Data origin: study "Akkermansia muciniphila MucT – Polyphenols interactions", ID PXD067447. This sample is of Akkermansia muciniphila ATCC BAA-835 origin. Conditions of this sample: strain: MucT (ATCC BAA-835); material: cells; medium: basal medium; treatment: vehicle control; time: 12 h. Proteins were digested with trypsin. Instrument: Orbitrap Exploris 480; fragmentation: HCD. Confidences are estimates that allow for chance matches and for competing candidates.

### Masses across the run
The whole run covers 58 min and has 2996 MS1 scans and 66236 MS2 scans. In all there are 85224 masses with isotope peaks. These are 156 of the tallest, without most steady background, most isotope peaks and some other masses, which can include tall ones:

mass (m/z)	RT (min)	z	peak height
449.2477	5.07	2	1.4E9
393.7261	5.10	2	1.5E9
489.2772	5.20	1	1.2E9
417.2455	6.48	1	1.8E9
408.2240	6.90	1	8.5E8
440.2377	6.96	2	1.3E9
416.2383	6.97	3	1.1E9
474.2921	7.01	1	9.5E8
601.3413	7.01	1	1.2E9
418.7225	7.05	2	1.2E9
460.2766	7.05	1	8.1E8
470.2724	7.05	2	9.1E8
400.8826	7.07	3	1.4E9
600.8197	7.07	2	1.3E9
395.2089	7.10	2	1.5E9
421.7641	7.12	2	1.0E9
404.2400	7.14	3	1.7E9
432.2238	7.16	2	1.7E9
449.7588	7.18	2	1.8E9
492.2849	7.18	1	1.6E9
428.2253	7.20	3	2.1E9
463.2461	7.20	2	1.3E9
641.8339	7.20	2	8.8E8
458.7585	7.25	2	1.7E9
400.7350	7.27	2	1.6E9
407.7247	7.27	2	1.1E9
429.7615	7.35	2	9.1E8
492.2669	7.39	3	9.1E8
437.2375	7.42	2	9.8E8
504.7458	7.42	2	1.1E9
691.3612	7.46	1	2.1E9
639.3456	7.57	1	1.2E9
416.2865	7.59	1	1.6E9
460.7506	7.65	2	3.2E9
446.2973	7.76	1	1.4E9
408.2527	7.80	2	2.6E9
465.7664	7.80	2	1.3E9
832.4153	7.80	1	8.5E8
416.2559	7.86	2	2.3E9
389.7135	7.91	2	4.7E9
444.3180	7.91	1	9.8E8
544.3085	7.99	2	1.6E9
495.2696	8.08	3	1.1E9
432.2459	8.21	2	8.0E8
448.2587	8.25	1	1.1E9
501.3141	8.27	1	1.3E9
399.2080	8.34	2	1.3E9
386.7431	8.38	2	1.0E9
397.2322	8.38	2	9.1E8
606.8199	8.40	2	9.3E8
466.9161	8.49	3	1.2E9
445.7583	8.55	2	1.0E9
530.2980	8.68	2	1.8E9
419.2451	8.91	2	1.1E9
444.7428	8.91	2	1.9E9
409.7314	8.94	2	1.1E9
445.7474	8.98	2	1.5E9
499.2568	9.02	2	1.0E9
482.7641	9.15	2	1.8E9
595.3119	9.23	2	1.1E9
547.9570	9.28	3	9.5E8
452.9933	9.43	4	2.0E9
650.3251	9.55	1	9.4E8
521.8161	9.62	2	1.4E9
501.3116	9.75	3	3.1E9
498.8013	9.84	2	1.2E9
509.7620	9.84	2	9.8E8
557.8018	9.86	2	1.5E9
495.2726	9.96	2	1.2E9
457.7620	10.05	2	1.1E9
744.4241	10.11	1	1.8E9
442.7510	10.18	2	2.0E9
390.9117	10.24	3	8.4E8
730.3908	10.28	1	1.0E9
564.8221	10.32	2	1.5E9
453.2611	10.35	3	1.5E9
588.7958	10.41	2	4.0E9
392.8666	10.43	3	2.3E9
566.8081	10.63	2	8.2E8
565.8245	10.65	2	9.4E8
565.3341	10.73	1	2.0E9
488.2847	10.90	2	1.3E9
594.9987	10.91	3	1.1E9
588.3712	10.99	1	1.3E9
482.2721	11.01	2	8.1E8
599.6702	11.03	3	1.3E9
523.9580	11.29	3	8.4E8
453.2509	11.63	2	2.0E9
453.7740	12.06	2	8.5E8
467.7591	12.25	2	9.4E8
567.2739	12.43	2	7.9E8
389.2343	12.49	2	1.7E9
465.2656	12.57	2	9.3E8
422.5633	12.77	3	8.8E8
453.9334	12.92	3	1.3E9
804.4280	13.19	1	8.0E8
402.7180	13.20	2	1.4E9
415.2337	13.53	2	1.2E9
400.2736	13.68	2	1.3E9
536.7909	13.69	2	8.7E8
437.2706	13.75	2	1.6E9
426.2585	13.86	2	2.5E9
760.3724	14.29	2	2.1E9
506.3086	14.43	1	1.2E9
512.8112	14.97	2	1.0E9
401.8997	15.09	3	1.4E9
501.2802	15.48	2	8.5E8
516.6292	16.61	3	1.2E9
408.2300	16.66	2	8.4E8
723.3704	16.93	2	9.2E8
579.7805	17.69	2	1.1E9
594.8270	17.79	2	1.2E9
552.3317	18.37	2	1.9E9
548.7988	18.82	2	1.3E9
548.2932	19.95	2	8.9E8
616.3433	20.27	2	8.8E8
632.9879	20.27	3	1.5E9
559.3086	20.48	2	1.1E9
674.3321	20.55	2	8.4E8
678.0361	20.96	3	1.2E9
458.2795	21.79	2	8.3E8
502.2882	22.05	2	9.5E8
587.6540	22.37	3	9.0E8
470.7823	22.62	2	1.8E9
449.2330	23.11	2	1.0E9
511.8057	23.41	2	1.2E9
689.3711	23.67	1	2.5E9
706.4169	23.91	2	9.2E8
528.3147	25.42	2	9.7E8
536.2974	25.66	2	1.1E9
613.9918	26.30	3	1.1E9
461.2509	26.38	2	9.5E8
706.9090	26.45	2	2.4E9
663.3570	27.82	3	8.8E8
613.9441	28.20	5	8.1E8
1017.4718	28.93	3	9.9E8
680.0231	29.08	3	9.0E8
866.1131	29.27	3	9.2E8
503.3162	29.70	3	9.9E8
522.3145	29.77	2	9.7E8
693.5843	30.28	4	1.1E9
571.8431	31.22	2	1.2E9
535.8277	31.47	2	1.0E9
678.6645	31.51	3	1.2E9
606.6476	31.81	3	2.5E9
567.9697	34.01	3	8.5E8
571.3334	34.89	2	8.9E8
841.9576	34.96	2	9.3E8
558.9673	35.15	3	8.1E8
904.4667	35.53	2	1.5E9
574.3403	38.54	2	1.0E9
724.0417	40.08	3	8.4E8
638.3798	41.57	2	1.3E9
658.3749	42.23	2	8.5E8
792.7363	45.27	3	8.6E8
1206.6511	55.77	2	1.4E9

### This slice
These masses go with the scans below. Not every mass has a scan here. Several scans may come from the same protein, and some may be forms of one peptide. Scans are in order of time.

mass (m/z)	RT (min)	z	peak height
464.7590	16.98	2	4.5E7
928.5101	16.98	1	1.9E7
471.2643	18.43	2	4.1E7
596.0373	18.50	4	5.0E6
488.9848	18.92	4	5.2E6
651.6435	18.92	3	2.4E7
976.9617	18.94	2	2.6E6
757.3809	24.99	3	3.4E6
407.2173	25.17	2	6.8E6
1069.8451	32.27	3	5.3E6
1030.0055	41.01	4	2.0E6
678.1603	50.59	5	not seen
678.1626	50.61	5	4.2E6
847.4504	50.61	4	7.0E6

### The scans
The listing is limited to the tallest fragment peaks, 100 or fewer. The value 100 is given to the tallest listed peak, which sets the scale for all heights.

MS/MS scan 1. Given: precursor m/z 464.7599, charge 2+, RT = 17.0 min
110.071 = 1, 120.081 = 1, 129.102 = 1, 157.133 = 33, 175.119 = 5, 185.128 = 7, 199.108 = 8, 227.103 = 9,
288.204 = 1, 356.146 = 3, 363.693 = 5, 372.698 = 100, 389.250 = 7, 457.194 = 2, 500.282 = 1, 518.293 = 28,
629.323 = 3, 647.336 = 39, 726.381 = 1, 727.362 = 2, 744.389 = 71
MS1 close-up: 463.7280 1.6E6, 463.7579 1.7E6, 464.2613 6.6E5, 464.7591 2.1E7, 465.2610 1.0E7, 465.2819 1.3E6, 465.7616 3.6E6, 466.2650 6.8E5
Fragment annotation: 175.119 (y1 +R), 288.204 (y2 +I), 389.250 (y3 +T), 518.293 (y4 +E), 647.336 (y5 +E), 744.389 (y6 +P), 372.698 (y6 2+), 185.128 (b2 +AL), 500.282 (y4-H2O), 629.323 (y5-H2O), 726.381 (y6-H2O), 727.362 (y6-NH3), 363.693 (y6-H2O 2+), 157.133 (a2), 199.108 (int PE-CO), 227.103 (int PE), 356.146 (int PEE), 457.194 (int PEET)
Top candidate: ALPEETIR
P(correct): 0.99

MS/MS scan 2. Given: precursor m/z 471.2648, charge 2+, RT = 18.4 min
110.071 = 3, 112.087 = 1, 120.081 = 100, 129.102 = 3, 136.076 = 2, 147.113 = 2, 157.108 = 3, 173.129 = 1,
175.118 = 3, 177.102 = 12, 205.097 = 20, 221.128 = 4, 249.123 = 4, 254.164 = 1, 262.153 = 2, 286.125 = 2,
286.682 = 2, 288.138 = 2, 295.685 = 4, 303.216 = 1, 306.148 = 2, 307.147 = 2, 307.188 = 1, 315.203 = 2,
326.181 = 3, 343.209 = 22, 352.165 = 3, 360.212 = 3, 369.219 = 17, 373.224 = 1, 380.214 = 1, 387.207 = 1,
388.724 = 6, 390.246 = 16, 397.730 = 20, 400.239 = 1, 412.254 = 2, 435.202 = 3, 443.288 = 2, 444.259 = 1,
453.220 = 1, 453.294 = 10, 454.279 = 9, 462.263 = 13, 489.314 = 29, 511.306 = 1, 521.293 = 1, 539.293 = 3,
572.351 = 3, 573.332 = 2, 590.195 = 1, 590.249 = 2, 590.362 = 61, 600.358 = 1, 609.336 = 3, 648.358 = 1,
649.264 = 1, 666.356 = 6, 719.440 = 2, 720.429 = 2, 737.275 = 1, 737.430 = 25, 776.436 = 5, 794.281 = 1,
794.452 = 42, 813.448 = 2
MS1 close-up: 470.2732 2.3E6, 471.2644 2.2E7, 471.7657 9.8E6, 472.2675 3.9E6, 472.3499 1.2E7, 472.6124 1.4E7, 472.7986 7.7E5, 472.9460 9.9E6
Fragment annotation: 147.113 (y1 +K), 303.216 (y2 +R), 390.246 (y3 +S), 489.314 (y4 +V), 590.362 (y5 +T), 295.685 (y5 2+), 737.430 (y6 +F), 369.219 (y6 2+), 794.452 (y7 +G), 397.730 (y7 2+), 205.097 (b2 +FG), 352.165 (b3 +F), 129.102 (y1-H2O), 572.351 (y5-H2O), 573.332 (y5-NH3), 286.682 (y5-H2O 2+), 360.212 (y6-H2O 2+), 776.436 (y7-H2O), 388.724 (y7-H2O 2+), 435.202 (b4-H2O), 177.102 (a2), 462.263 (precursor-H2O 2+), 221.128 (int FT-CO), 249.123 (int FT), 343.209 (int VSR), 444.259 (int TVSR), 112.087 (imm(R-NH3)), 120.081 (imm(F))
Top candidate: FGFTVSRK
P(correct): 0.99

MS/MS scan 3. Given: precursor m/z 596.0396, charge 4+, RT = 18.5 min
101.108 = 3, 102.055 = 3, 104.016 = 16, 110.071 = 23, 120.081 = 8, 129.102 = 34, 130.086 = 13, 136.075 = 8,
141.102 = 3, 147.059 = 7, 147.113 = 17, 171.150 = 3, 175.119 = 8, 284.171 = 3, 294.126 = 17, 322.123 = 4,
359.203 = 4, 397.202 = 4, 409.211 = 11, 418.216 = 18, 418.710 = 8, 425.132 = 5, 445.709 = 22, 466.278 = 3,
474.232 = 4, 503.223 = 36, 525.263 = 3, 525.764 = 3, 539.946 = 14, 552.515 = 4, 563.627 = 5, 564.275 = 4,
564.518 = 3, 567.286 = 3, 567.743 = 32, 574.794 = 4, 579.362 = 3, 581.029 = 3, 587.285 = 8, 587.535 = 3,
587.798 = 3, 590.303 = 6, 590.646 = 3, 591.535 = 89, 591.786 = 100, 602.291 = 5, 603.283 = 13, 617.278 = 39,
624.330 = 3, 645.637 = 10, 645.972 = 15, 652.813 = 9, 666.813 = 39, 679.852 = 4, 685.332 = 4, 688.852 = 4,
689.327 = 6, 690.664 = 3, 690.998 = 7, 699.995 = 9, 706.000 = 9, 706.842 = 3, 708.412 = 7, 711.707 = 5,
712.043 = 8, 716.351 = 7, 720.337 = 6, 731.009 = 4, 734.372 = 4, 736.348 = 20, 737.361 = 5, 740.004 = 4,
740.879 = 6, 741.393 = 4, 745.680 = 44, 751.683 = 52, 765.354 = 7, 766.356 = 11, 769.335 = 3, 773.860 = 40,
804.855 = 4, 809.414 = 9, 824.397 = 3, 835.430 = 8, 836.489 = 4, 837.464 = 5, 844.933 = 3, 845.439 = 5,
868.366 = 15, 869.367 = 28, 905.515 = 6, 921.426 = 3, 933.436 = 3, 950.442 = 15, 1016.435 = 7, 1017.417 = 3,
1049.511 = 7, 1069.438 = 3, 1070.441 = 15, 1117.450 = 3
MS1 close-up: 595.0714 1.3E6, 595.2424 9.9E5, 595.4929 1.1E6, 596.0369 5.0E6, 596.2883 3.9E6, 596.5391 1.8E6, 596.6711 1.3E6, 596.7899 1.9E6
Fragment annotation: 147.113 (y1 +K), 284.171 (y2 +H), 734.372 (y5 +MRY), 835.430 (y6 +T), 418.216 (y6 2+), 950.442 (y7 +D), 1049.511 (y8 +V), 525.263 (y8 2+), 574.794 (y9 2+ +V), 624.330 (y10 2+ +V), 688.852 (y11 2+ +E), 445.709 (b7 2+), 503.223 (b8 2+ +D), 567.743 (b9 2+ +E), 617.278 (b10 2+ +V), 666.813 (b11 2+ +V), 716.351 (b12 2+ +V), 773.860 (b13 2+ +D), 645.637 (b16 3+ +TMR), 699.995 (b17 3+ +Y), 745.680 (b18 3+ +H), 129.102 (y1-H2O), 130.086 (y1-NH3), 409.211 (y6-H2O 2+), 679.852 (y11-H2O 2+), 737.361 (y12-H2O 2+), 1117.450 (b9-NH3), 765.354 (b13-NH3 2+), 591.535 (precursor-H2O 4+), 591.786 (precursor-NH3 4+), 101.108 (imm(K)), 102.055 (imm(E)), 110.071 (imm(H)), 120.081 (imm(F)), 136.075 (imm(Y)), 525.764 (y8 2+ isotope), 645.972 (b16 3+ isotope)
Top candidate: FREREGDDEVVVDTMRYHK
P(correct): 0.99

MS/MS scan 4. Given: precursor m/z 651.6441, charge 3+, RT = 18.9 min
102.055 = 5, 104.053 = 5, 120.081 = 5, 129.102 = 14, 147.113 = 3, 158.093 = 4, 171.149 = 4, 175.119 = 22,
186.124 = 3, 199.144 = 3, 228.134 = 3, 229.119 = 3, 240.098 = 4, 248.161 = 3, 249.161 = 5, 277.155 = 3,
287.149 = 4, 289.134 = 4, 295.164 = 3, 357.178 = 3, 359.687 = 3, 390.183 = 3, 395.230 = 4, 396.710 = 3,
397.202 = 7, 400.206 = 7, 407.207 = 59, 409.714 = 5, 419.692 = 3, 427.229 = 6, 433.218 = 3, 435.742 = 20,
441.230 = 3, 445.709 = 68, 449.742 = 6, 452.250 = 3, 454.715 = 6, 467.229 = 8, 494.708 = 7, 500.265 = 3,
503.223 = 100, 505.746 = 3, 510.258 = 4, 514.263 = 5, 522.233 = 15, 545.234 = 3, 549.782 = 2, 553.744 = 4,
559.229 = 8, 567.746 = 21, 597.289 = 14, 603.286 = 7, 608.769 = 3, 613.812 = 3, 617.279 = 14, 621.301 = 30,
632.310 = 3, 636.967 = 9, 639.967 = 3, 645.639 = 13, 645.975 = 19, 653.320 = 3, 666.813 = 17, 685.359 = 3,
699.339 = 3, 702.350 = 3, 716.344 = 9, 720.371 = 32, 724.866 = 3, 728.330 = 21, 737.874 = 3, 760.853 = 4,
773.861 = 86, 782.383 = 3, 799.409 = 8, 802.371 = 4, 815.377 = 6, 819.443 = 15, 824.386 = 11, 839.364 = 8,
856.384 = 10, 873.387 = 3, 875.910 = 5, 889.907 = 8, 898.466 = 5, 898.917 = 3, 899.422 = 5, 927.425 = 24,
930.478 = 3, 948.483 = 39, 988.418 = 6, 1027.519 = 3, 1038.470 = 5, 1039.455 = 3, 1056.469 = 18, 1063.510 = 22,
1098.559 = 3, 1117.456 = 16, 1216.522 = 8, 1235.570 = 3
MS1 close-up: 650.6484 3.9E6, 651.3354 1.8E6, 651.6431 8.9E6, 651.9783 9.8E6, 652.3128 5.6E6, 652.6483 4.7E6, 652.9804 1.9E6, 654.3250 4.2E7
Compared with scan 3, this peptide measures about 428.22 Da lighter. Recurring here: that scan's b7 2+, b8 2+, b9 2+, b10 2+, b11 2+, b12 2+ and b13 2+. Shifted by that mass: that scan's y6 to 407.207 (y3 here), y7 to 522.233 (y4 here), y8 to 621.301 (y5 here).
Fragment annotation: 175.119 (y1 +R), 407.207 (y3 +TM), 522.233 (y4 +D), 621.301 (y5 +V), 720.371 (y6 +V), 819.443 (y7 +V), 948.483 (y8 +E), 1063.510 (y9 +D), 760.853 (y13 2+), 433.218 (b3 +FRE), 295.164 (b4 2+ +R), 359.687 (b5 2+ +E), 445.709 (b7 2+ +GD), 503.223 (b8 2+ +D), 567.746 (b9 2+ +E), 617.279 (b10 2+ +V), 666.813 (b11 2+ +V), 716.344 (b12 2+ +V), 773.861 (b13 2+ +D), 824.386 (b14 2+ +T), 889.907 (b15 2+ +M), 158.093 (y1-NH3), 289.134 (y2-NH3), 390.183 (y3-NH3), 603.286 (y5-H2O), 930.478 (y8-H2O), 287.149 (b2-NH3), 873.387 (b7-NH3), 988.418 (b8-NH3), 494.708 (b8-NH3 2+), 1117.456 (b9-NH3), 559.229 (b9-NH3 2+), 1216.522 (b10-NH3), 608.769 (b10-NH3 2+), 815.377 (b14-H2O 2+), 645.639 (precursor-H2O 3+), 171.149 (int VV-CO), 199.144 (int VV), 229.119 (int EV), 102.055 (imm(E)), 104.053 (imm(M)), 120.081 (imm(F)), 645.975 (precursor-H2O 3+ isotope)
Top candidate: FREREGDDEVVVDTMR
P(correct): 0.99
Probable second peptide in the scan: AKKGQGDNVEAQMSDFTK (3+), giving 147.113 (y1), 248.161 (y2), 395.230 (y3), 510.258 (y4), 597.289 (y5), 685.359 (b7), 728.330 (y6), 799.409 (b8), 856.384 (y7), 927.425 (y8), 1027.519 (b10), 1056.469 (y9), 1098.559 (b11)

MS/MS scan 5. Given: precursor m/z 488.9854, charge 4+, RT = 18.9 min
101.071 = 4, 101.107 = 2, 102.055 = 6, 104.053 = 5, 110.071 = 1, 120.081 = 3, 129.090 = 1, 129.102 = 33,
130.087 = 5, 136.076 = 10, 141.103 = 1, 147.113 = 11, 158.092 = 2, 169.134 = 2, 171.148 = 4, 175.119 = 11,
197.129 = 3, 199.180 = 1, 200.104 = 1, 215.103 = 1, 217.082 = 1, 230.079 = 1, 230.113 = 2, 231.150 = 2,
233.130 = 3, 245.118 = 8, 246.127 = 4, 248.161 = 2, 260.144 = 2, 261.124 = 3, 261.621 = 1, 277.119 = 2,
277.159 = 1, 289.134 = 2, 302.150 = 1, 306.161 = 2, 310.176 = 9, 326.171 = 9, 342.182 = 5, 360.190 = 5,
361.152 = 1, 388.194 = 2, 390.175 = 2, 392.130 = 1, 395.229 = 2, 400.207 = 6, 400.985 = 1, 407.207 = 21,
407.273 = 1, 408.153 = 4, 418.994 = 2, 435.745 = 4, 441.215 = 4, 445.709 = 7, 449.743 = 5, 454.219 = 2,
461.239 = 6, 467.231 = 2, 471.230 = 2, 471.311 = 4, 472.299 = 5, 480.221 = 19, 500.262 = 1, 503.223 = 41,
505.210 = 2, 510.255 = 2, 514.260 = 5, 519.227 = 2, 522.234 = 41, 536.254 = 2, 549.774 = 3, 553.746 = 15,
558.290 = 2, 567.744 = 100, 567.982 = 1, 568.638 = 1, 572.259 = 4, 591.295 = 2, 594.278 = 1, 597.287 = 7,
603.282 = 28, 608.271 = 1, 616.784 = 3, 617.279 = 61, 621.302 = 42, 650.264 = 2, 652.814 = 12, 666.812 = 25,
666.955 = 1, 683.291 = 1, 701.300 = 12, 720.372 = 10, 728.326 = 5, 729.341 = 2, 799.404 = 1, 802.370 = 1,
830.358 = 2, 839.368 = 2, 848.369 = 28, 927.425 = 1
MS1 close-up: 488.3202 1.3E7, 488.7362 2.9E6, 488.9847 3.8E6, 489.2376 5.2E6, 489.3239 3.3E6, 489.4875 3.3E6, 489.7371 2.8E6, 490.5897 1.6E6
Same neutral mass as scan 4, in a different charge state and at about the same time. The peaks in common include scan 4's b9 2+, b10 2+, b11 2+, y1, y3, y4, y5 and y6.
Fragment annotation: 175.119 (y1 +R), 306.161 (y2 +M), 407.207 (y3 +T), 522.234 (y4 +D), 261.621 (y4 2+), 621.302 (y5 +V), 720.372 (y6 +V), 388.194 (b6 2+), 445.709 (b7 2+ +D), 503.223 (b8 2+ +D), 567.744 (b9 2+ +E), 617.279 (b10 2+ +V), 666.812 (b11 2+ +V), 158.092 (y1-NH3), 289.134 (y2-NH3), 505.210 (y4-NH3), 302.150 (y5-H2O 2+), 608.271 (b10-H2O 2+), 215.103 (int VD), 217.082 (int DT), 102.055 (imm(E)), 104.053 (imm(M)), 120.081 (imm(F))
Top candidate: FREREGDDEVVVDTMR
P(correct): 0.99

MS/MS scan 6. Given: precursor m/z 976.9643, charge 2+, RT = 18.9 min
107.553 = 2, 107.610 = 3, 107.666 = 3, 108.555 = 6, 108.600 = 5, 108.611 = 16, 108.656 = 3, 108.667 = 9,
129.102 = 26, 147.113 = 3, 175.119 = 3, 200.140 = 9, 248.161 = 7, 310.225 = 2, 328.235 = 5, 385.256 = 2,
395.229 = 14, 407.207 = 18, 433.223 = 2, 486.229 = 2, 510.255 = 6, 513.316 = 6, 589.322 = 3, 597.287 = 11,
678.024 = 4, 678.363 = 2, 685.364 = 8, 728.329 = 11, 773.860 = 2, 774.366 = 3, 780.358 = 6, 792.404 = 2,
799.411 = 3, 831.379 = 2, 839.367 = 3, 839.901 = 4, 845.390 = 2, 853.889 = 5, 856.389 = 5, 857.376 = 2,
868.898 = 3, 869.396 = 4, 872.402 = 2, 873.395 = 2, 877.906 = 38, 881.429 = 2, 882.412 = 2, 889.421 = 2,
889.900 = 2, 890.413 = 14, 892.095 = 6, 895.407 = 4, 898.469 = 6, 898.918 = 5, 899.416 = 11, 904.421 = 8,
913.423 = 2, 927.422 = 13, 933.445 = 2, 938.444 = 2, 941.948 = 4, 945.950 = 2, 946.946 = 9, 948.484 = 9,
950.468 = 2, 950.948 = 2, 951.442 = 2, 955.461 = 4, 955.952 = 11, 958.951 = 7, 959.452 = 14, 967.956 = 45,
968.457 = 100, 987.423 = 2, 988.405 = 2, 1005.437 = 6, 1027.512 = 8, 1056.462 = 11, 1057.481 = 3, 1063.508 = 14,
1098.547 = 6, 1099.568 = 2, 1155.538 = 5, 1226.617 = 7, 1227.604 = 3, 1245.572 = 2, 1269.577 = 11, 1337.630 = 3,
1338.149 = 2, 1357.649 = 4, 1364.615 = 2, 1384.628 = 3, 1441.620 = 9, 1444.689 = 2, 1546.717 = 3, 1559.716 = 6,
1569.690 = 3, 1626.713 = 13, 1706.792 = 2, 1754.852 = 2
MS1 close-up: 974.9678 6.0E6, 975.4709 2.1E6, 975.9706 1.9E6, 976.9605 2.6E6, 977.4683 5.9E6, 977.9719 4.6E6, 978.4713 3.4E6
Same neutral mass as scan 4, in a different charge state and at about the same time. Recurring here: that scan's b3, b13 2+, b15 2+, y1, y3, y8 and y9.
Fragment annotation: 175.119 (y1 +R), 407.207 (y3 +TM), 948.484 (y8), 1063.508 (y9 +D), 1364.615 (y12 +EGD), 433.223 (b3 +FRE), 589.322 (b4 +R), 890.413 (b7 +EGD), 1005.437 (b8 +D), 1546.717 (b13), 773.860 (b13 2+), 889.900 (b15 2+ +TM), 872.402 (b7-H2O), 873.395 (b7-NH3), 987.423 (b8-H2O), 988.405 (b8-NH3), 967.956 (precursor-H2O 2+), 968.457 (precursor-NH3 2+), 774.366 (b13 2+ isotope)
Top candidate: FREREGDDEVVVDTMR
P(correct): 0.90

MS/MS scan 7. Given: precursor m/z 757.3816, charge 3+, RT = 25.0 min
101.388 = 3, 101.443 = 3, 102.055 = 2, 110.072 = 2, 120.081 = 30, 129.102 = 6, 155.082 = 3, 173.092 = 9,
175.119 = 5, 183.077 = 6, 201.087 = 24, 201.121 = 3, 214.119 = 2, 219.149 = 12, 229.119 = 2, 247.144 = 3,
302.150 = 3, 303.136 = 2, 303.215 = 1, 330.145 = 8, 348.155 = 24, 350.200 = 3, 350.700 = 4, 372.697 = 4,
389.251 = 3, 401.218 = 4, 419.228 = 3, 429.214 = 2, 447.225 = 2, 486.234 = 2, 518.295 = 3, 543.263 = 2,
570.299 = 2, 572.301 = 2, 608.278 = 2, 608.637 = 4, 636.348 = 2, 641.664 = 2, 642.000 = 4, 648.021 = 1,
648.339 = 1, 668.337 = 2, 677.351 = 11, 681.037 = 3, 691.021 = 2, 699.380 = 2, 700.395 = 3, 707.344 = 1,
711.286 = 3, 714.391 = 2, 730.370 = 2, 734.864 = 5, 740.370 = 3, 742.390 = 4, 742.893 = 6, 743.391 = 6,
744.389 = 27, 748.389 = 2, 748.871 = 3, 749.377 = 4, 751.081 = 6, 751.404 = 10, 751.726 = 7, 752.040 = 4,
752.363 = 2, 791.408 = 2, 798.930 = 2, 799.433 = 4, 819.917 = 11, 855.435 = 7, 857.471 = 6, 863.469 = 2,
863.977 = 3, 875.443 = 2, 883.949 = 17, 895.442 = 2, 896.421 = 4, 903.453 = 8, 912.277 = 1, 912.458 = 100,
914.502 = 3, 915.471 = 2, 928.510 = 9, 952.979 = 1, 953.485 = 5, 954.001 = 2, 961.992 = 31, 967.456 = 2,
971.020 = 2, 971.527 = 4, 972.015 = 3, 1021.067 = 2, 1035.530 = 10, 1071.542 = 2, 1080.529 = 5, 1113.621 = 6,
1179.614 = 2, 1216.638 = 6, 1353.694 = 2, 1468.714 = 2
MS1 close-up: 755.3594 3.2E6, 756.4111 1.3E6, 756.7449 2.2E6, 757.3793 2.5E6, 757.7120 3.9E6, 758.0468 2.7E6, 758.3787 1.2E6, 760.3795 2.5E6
Against scan 1, this peptide measures about 1341.62 Da heavier. Recurring here: that scan's y1, y3, y4, y6 and y6 2+.
Fragment annotation: 175.119 (y1 +R), 389.251 (y3 +TI), 518.295 (y4 +E), 744.389 (y6 +PE), 372.697 (y6 2+), 857.471 (y7 +L), 928.510 (y8 +A), 1113.621 (y10 +GK), 1216.638 (y11 +C), 1353.694 (y12 +H), 677.351 (y12 2+), 1468.714 (y13 +D), 734.864 (y13 2+), 791.408 (y14 2+ +I), 819.917 (y15 2+ +G), 855.435 (y16 2+ +A), 883.949 (y17 2+ +G), 912.458 (y18 2+ +G), 961.992 (y19 2+ +V), 641.664 (y19 3+), 1035.530 (y20 2+ +F), 201.087 (b2 +EA), 348.155 (b3 +F), 447.225 (b4 +V), 903.453 (y18-H2O 2+), 952.979 (y19-H2O 2+), 953.485 (y19-NH3 2+), 183.077 (b2-H2O), 330.145 (b3-H2O), 429.214 (b4-H2O), 486.234 (b5-H2O), 102.055 (a1), 173.092 (a2), 419.228 (a4), 201.121 (int ID-CO), 214.119 (int VGG), 219.149 (int FV-CO), 229.119 (int ID), 247.144 (int FV), 110.072 (imm(H)), 120.081 (imm(F)), 642.000 (y19 3+ isotope)
Top candidate: EAFVGGAGIDHCGKALPEETIR
P(correct): 0.99

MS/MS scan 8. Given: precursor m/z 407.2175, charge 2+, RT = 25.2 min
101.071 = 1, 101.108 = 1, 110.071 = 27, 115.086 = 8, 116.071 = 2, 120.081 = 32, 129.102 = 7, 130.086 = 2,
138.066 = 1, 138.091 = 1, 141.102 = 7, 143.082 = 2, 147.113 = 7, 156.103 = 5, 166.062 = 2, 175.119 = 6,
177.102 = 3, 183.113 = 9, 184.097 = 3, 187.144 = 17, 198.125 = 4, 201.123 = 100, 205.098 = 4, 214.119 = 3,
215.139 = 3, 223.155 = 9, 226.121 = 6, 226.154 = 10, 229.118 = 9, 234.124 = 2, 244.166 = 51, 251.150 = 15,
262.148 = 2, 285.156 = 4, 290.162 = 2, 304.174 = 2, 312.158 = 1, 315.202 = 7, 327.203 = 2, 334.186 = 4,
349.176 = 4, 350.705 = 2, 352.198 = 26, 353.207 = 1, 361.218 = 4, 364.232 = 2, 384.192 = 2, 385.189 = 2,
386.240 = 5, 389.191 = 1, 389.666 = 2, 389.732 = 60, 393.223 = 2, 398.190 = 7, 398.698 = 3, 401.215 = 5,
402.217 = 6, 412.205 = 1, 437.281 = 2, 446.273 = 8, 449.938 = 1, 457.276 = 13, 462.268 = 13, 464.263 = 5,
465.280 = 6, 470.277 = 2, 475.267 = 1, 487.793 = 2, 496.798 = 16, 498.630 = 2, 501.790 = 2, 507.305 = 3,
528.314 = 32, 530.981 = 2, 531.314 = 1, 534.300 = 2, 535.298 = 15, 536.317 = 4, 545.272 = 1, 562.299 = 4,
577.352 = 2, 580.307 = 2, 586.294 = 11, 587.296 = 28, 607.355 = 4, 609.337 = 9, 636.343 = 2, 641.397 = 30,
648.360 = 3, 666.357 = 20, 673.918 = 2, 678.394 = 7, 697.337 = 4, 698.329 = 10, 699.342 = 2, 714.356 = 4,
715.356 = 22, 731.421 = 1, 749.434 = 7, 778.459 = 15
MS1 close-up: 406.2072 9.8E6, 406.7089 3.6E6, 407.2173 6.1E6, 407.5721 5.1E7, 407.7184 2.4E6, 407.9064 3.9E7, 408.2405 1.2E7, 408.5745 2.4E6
Against scan 2, this peptide measures about 128.09 Da lighter. Recurring here: scan 2's b2. Moved by the same mass: scan 2's y2 to 175.119 (y1 here), y3 to 262.148 (y2 here), y4 to 361.218 (y3 here), y5 to 462.268 (y4 here), y6 to 609.337 (y5 here).
Fragment annotation: 175.119 (y1 +R), 262.148 (y2 +S), 361.218 (y3 +V), 462.268 (y4 +T), 609.337 (y5 +F), 666.357 (y6 +G), 205.098 (b2 +FG), 177.102 (a2), 398.698 (precursor-NH3 2+), 120.081 (imm(F))
Top candidate: FGFTVSR
P(correct): 0.90
Probable second peptide in the scan: DLTLHIAAAAPK (3+), giving 147.113 (y1), 229.118 (b2), 244.166 (y2), 315.202 (y3), 386.240 (y4), 457.276 (y5), 528.314 (y6), 580.307 (b5), 641.397 (y7), 778.459 (y8)

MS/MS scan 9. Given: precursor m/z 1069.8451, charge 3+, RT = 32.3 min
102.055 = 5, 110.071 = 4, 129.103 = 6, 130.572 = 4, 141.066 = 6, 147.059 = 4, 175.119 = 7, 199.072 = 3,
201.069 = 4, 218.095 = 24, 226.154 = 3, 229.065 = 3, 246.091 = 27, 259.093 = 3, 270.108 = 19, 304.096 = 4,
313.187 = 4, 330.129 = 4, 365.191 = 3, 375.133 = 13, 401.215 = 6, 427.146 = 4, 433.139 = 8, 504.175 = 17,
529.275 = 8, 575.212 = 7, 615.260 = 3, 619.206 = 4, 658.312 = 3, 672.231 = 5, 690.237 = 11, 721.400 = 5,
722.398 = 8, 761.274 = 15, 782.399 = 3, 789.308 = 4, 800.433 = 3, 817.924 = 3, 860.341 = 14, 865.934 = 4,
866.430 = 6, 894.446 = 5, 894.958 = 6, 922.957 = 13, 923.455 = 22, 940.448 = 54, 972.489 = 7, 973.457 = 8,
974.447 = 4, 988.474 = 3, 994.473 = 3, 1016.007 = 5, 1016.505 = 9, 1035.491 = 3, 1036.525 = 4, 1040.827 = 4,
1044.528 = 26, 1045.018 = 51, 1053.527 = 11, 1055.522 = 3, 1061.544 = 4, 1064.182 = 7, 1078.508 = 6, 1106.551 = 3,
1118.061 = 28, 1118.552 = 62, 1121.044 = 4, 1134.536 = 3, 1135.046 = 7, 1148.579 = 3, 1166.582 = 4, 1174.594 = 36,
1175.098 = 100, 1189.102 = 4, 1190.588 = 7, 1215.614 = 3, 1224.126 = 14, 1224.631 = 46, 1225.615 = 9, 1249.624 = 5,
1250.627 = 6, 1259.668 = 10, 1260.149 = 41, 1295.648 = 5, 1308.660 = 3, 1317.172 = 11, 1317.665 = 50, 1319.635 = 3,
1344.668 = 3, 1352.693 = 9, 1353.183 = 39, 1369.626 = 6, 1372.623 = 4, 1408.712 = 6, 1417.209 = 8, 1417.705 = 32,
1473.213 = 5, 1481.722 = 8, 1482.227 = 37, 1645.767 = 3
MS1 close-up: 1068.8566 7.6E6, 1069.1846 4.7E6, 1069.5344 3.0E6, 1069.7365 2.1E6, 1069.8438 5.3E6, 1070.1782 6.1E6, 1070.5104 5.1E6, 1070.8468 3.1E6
Fragment annotation: 175.119 (y1 +R), 401.215 (y3 +PE), 529.275 (y4 +Q), 658.312 (y5 +E), 940.448 (y8 +PAN), 1053.527 (y9 +L), 1190.588 (y10 +H), 1319.635 (y11 +E), 865.934 (y14 2+ +PKW), 894.446 (y15 2+ +G), 922.957 (y16 2+ +G), 972.489 (y17 2+ +V), 1016.007 (y18 2+ +S), 1044.528 (y19 2+ +G), 1118.061 (y20 2+ +F), 1174.594 (y21 2+ +L), 1224.126 (y22 2+ +V), 1317.172 (y24 2+ +DA), 1352.693 (y25 2+ +A), 1417.209 (y26 2+ +E), 1481.722 (y27 2+ +E), 246.091 (b2 +AC[+71.0371]), 375.133 (b3 +E), 504.175 (b4 +E), 575.212 (b5 +A), 690.237 (b6 +D), 761.274 (b7 +A), 860.341 (b8 +V), 1134.536 (b21 2+), 1215.614 (y22-NH3 2+), 1250.627 (y23-H2O 2+), 1308.660 (y24-NH3 2+), 1473.213 (y27-NH3 2+), 672.231 (b6-H2O), 218.095 (a2), 330.129 (int EEA), 433.139 (int C[+71.0371]EE), 102.055 (imm(E)), 110.071 (imm(H)), 866.430 (y14 2+ isotope), 923.455 (y16 2+ isotope), 1016.505 (y18 2+ isotope), 1135.046 (b21 2+ isotope), 1175.098 (y21 2+ isotope)
Top candidate: AC[+71.0371]EEADAVLFGSVGGPKWEHLPANEQPER
P(correct): 0.75

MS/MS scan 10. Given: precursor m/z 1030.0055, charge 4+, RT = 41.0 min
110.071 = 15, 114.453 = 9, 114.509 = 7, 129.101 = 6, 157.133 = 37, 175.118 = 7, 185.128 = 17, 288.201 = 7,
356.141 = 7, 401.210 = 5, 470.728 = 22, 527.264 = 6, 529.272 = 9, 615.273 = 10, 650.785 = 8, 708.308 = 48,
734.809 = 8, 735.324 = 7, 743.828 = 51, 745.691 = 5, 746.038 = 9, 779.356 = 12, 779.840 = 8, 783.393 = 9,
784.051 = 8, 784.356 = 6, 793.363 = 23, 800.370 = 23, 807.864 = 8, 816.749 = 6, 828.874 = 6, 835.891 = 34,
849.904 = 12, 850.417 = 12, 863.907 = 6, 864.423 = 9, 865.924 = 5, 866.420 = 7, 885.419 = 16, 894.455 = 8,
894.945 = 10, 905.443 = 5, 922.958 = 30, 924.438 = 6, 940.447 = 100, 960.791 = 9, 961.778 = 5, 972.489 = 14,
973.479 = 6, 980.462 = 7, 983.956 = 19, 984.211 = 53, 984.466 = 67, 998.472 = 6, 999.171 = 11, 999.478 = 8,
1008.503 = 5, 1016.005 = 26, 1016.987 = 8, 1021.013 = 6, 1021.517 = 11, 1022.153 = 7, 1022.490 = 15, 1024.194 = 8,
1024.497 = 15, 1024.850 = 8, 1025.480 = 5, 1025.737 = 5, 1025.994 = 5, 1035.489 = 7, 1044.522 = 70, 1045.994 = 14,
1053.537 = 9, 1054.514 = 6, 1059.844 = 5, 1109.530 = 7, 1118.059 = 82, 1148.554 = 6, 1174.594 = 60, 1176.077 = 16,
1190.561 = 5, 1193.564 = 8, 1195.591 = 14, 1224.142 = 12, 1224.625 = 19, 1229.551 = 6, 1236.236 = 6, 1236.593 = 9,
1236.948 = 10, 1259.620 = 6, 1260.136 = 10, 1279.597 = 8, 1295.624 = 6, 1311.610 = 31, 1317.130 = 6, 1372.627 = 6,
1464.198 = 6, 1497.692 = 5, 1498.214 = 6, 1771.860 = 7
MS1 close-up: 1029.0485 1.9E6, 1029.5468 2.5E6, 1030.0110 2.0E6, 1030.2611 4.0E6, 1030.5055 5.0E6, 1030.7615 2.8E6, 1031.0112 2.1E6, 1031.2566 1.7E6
Fragment annotation: 175.118 (y1 +R), 401.210 (y3 +PE), 529.272 (y4 +Q), 940.447 (y8), 470.728 (y8 2+), 1053.537 (y9 +L), 527.264 (y9 2+), 865.924 (y14 2+), 894.455 (y15 2+ +G), 922.958 (y16 2+ +G), 972.489 (y17 2+ +V), 1016.005 (y18 2+ +S), 1044.522 (y19 2+ +G), 1118.059 (y20 2+ +F), 745.691 (y20 3+), 1174.594 (y21 2+ +L), 783.393 (y21 3+), 1224.142 (y22 2+ +V), 1311.610 (y35 3+), 185.128 (b2 +AL), 800.370 (b14 2+), 835.891 (b15 2+ +A), 885.419 (b16 2+ +V), 1464.198 (b27 2+), 1022.153 (b28 3+ +H), 1059.844 (b29 3+ +L), 1109.530 (y20-NH3 2+), 1035.489 (b19-NH3 2+), 157.133 (a2), 1025.737 (precursor-NH3 4+), 110.071 (imm(H)), 866.420 (y14 2+ isotope), 1022.490 (b28 3+ isotope), 1025.994 (precursor-NH3 4+ isotope)
Top candidate: ALPEETIRAC[+71.0371]EEADAVLFGSVGGPKWEHLPANEQPER
P(correct): 0.30

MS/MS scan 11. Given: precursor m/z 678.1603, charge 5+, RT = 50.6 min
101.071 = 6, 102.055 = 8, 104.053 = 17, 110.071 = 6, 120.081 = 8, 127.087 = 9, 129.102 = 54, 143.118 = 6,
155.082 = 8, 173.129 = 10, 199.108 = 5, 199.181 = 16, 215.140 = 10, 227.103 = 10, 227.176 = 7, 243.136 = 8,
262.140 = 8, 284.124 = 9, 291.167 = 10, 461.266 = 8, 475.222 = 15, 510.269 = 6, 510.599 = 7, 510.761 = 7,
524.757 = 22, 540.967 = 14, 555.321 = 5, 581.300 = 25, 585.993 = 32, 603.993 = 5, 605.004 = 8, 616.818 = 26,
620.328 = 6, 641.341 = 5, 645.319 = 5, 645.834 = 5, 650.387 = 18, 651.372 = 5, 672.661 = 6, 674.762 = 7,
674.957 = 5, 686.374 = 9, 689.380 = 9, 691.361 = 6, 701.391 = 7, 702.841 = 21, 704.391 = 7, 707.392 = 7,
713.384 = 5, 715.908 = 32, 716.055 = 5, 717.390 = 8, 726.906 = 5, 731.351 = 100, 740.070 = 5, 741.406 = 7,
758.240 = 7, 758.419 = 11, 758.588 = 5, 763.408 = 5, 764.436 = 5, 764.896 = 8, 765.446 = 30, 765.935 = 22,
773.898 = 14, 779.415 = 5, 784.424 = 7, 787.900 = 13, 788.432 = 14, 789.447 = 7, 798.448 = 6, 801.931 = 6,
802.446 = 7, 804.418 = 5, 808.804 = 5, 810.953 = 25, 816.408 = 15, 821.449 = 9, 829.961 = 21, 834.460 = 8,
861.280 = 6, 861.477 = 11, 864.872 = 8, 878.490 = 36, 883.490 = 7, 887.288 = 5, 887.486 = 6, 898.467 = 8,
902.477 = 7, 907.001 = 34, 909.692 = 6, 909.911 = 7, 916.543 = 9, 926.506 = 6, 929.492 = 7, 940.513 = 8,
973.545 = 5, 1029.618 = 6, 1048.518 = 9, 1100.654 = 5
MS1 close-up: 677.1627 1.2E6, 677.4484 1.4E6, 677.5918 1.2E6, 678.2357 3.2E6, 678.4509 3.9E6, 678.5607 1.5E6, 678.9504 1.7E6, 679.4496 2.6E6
Fragment annotation: 291.167 (y3 +SGK), 461.266 (y5 +AV), 689.380 (y7 +LD), 916.543 (y9 +KV), 1029.618 (y10 +L), 1100.654 (y11 +A), 650.387 (y13 2+ +AQ), 715.908 (y14 2+ +M), 765.446 (y15 2+ +V), 829.961 (y16 2+ +E), 878.490 (y17 2+ +P), 585.993 (y17 3+), 907.001 (y18 2+ +G), 605.004 (y18 3+), 475.222 (b8 2+), 1048.518 (b9 +V), 524.757 (b9 2+), 581.300 (b10 2+ +L), 616.818 (b11 2+ +A), 645.319 (b12 2+ +G), 702.841 (b13 2+ +D), 731.351 (b14 2+ +G), 787.900 (b15 2+ +I), 816.408 (b16 2+ +G), 129.102 (y1-H2O), 707.392 (y14-NH3 2+), 821.449 (y16-NH3 2+), 898.467 (y18-NH3 2+), 674.762 (precursor-NH3 5+), 127.087 (int GP-CO), 155.082 (int GP), 199.108 (int PE-CO), 227.103 (int PE), 284.124 (int GPE), 101.071 (imm(Q)), 102.055 (imm(E)), 104.053 (imm(M)), 110.071 (imm(H)), 674.957 (precursor-NH3 5+ isotope)
Top candidate: SEHHHHIAVLAGDGIGPEVMAQALKVLDAVSGK
P(correct): 0.99

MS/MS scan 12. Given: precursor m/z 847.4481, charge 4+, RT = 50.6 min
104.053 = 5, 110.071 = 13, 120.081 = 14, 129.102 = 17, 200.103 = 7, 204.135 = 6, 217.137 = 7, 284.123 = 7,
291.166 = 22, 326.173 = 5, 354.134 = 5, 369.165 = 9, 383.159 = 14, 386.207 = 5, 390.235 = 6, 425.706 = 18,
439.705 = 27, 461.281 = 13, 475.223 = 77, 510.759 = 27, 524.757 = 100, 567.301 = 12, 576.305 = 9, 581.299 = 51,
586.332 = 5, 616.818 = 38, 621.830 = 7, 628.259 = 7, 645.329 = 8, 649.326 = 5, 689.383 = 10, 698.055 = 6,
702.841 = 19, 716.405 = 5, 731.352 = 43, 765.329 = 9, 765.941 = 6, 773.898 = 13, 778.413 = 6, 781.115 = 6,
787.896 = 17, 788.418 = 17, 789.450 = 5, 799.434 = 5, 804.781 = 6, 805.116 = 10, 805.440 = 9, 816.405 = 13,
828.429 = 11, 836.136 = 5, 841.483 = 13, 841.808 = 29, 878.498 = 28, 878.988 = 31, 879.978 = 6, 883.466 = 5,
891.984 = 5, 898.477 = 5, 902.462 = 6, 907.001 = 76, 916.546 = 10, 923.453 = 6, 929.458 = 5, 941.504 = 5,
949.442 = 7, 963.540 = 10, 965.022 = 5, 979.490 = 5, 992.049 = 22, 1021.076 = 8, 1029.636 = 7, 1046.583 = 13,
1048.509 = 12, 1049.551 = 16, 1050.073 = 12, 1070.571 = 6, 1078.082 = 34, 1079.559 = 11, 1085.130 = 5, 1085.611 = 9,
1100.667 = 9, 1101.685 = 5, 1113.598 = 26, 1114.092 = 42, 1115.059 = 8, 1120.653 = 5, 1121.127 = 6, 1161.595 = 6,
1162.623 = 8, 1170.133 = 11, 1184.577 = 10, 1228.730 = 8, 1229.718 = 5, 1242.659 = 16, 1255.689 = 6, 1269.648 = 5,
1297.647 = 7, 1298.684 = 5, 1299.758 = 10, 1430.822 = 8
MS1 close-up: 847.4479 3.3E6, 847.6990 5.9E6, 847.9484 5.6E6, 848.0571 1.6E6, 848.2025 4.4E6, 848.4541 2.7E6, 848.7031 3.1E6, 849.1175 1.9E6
Same neutral mass as scan 11, at another charge and at about the same time. Recurring here: scan 11's b16 2+, y3, y7, y9, y10, y11, y17 2+ and y18 2+.
Fragment annotation: 204.135 (y2 +GK), 291.166 (y3 +S), 390.235 (y4 +V), 576.305 (y6 +DA), 689.383 (y7 +L), 916.546 (y9 +KV), 1029.636 (y10 +L), 1100.667 (y11 +A), 1228.730 (y12 +Q), 1299.758 (y13 +A), 1430.822 (y14 +M), 878.498 (y17 2+ +PEV), 907.001 (y18 2+ +G), 963.540 (y19 2+ +I), 992.049 (y20 2+ +G), 1049.551 (y21 2+ +D), 1078.082 (y22 2+ +G), 1113.598 (y23 2+ +A), 1170.133 (y24 2+ +L), 628.259 (b5), 765.329 (b6 +H), 383.159 (b6 2+), 439.705 (b7 2+ +I), 949.442 (b8 +A), 475.223 (b8 2+), 1048.509 (b9 +V), 524.757 (b9 2+), 1161.595 (b10 +L), 581.299 (b10 2+), 616.818 (b11 2+ +A), 645.329 (b12 2+ +G), 702.841 (b13 2+ +D), 731.352 (b14 2+ +G), 787.896 (b15 2+ +I), 816.405 (b16 2+ +G), 929.458 (b18 2+ +PE), 129.102 (y1-H2O), 898.477 (y18-NH3 2+), 200.103 (int AQ), 284.123 (int GPE), 326.173 (int PEV), 104.053 (imm(M)), 110.071 (imm(H)), 1114.092 (y23 2+ isotope)
Top candidate: SEHHHHIAVLAGDGIGPEVMAQALKVLDAVSGK
P(correct): 0.99

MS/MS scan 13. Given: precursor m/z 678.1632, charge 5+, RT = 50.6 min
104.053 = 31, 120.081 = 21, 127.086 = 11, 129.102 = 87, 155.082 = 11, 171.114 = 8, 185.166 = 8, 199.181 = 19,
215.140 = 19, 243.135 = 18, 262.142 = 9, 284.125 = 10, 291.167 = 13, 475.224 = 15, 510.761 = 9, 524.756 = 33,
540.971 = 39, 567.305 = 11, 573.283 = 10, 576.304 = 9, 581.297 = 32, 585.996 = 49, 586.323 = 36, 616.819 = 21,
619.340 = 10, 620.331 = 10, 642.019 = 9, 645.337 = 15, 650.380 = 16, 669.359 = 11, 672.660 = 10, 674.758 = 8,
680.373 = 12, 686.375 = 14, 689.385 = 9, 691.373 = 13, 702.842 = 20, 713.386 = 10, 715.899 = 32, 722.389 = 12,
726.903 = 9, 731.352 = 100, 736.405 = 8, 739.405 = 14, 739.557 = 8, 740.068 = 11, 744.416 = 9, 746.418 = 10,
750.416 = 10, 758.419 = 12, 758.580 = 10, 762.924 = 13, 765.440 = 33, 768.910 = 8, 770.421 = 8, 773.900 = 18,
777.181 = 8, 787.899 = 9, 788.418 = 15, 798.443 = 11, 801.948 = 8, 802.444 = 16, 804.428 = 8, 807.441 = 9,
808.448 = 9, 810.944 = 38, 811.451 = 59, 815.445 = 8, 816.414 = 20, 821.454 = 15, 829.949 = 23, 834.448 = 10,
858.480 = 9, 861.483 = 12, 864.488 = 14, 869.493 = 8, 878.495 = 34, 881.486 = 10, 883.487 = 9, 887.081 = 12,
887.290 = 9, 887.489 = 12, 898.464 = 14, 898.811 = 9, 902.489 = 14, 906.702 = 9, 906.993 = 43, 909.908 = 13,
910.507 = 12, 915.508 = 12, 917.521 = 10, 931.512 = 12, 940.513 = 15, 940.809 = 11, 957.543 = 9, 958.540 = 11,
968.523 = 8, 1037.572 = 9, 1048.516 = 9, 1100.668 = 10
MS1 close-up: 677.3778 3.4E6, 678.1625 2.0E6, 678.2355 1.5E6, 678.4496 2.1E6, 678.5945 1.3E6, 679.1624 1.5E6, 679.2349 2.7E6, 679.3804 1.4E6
The same precursor as scan 11 and at about the same time. Shared peaks include scan 11's y11, y13 2+, y14 2+, y15 2+, y16 2+, y17 2+, y17 3+ and y18 2+.
Fragment annotation: 291.167 (y3 +SGK), 576.304 (y6 +DAV), 689.385 (y7 +L), 1100.668 (y11), 650.380 (y13 2+ +AQ), 715.899 (y14 2+ +M), 765.440 (y15 2+ +V), 829.949 (y16 2+ +E), 878.495 (y17 2+ +P), 585.996 (y17 3+), 906.993 (y18 2+ +G), 475.224 (b8 2+), 1048.516 (b9 +V), 524.756 (b9 2+), 581.297 (b10 2+ +L), 616.819 (b11 2+ +A), 645.337 (b12 2+ +G), 702.842 (b13 2+ +D), 731.352 (b14 2+ +G), 787.899 (b15 2+ +I), 816.414 (b16 2+ +G), 129.102 (y1-H2O), 821.454 (y16-NH3 2+), 869.493 (y17-H2O 2+), 674.758 (precursor-NH3 5+), 284.125 (int GPE), 104.053 (imm(M))
Top candidate: SEHHHHIAVLAGDGIGPEVMAQALKVLDAVSGK
P(correct): 0.90

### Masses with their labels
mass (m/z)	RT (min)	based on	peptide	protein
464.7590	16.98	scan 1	ALPEETIR	leuB
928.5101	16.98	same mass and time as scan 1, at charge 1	ALPEETIR	leuB
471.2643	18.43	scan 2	FGFTVSRK	leuB
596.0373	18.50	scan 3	FREREGDDEVVVDTMRYHK	leuB
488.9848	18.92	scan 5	FREREGDDEVVVDTMR	leuB
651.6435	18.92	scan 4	FREREGDDEVVVDTMR	leuB
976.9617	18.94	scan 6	FREREGDDEVVVDTMR	leuB
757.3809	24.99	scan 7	EAFVGGAGIDHCGKALPEETIR	leuB
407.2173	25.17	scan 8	FGFTVSR	leuB
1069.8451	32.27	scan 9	AC[+71.0371]EEADAVLFGSVGGPKWEHLPANEQPER (uncertain)	leuB, if the peptide is right
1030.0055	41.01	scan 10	ALPEETIRAC[+71.0371]EEADAVLFGSVGGPKWEHLPANEQPER (only a guess)	leuB, if the peptide is right
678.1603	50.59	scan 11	SEHHHHIAVLAGDGIGPEVMAQALKVLDAVSGK	leuB
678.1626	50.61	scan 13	SEHHHHIAVLAGDGIGPEVMAQALKVLDAVSGK	leuB
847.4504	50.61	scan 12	SEHHHHIAVLAGDGIGPEVMAQALKVLDAVSGK	leuB

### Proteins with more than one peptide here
- Scans 1, 2, 3, 4, 5, 6, 7, 8, 11, 12 and 13: 7 peptides of 3-isopropylmalate dehydrogenase (leuB, B2UQ84). These scans cover residues 2-64 and 152-170 of its 369 residues. Scans 9 and 10 may belong here too.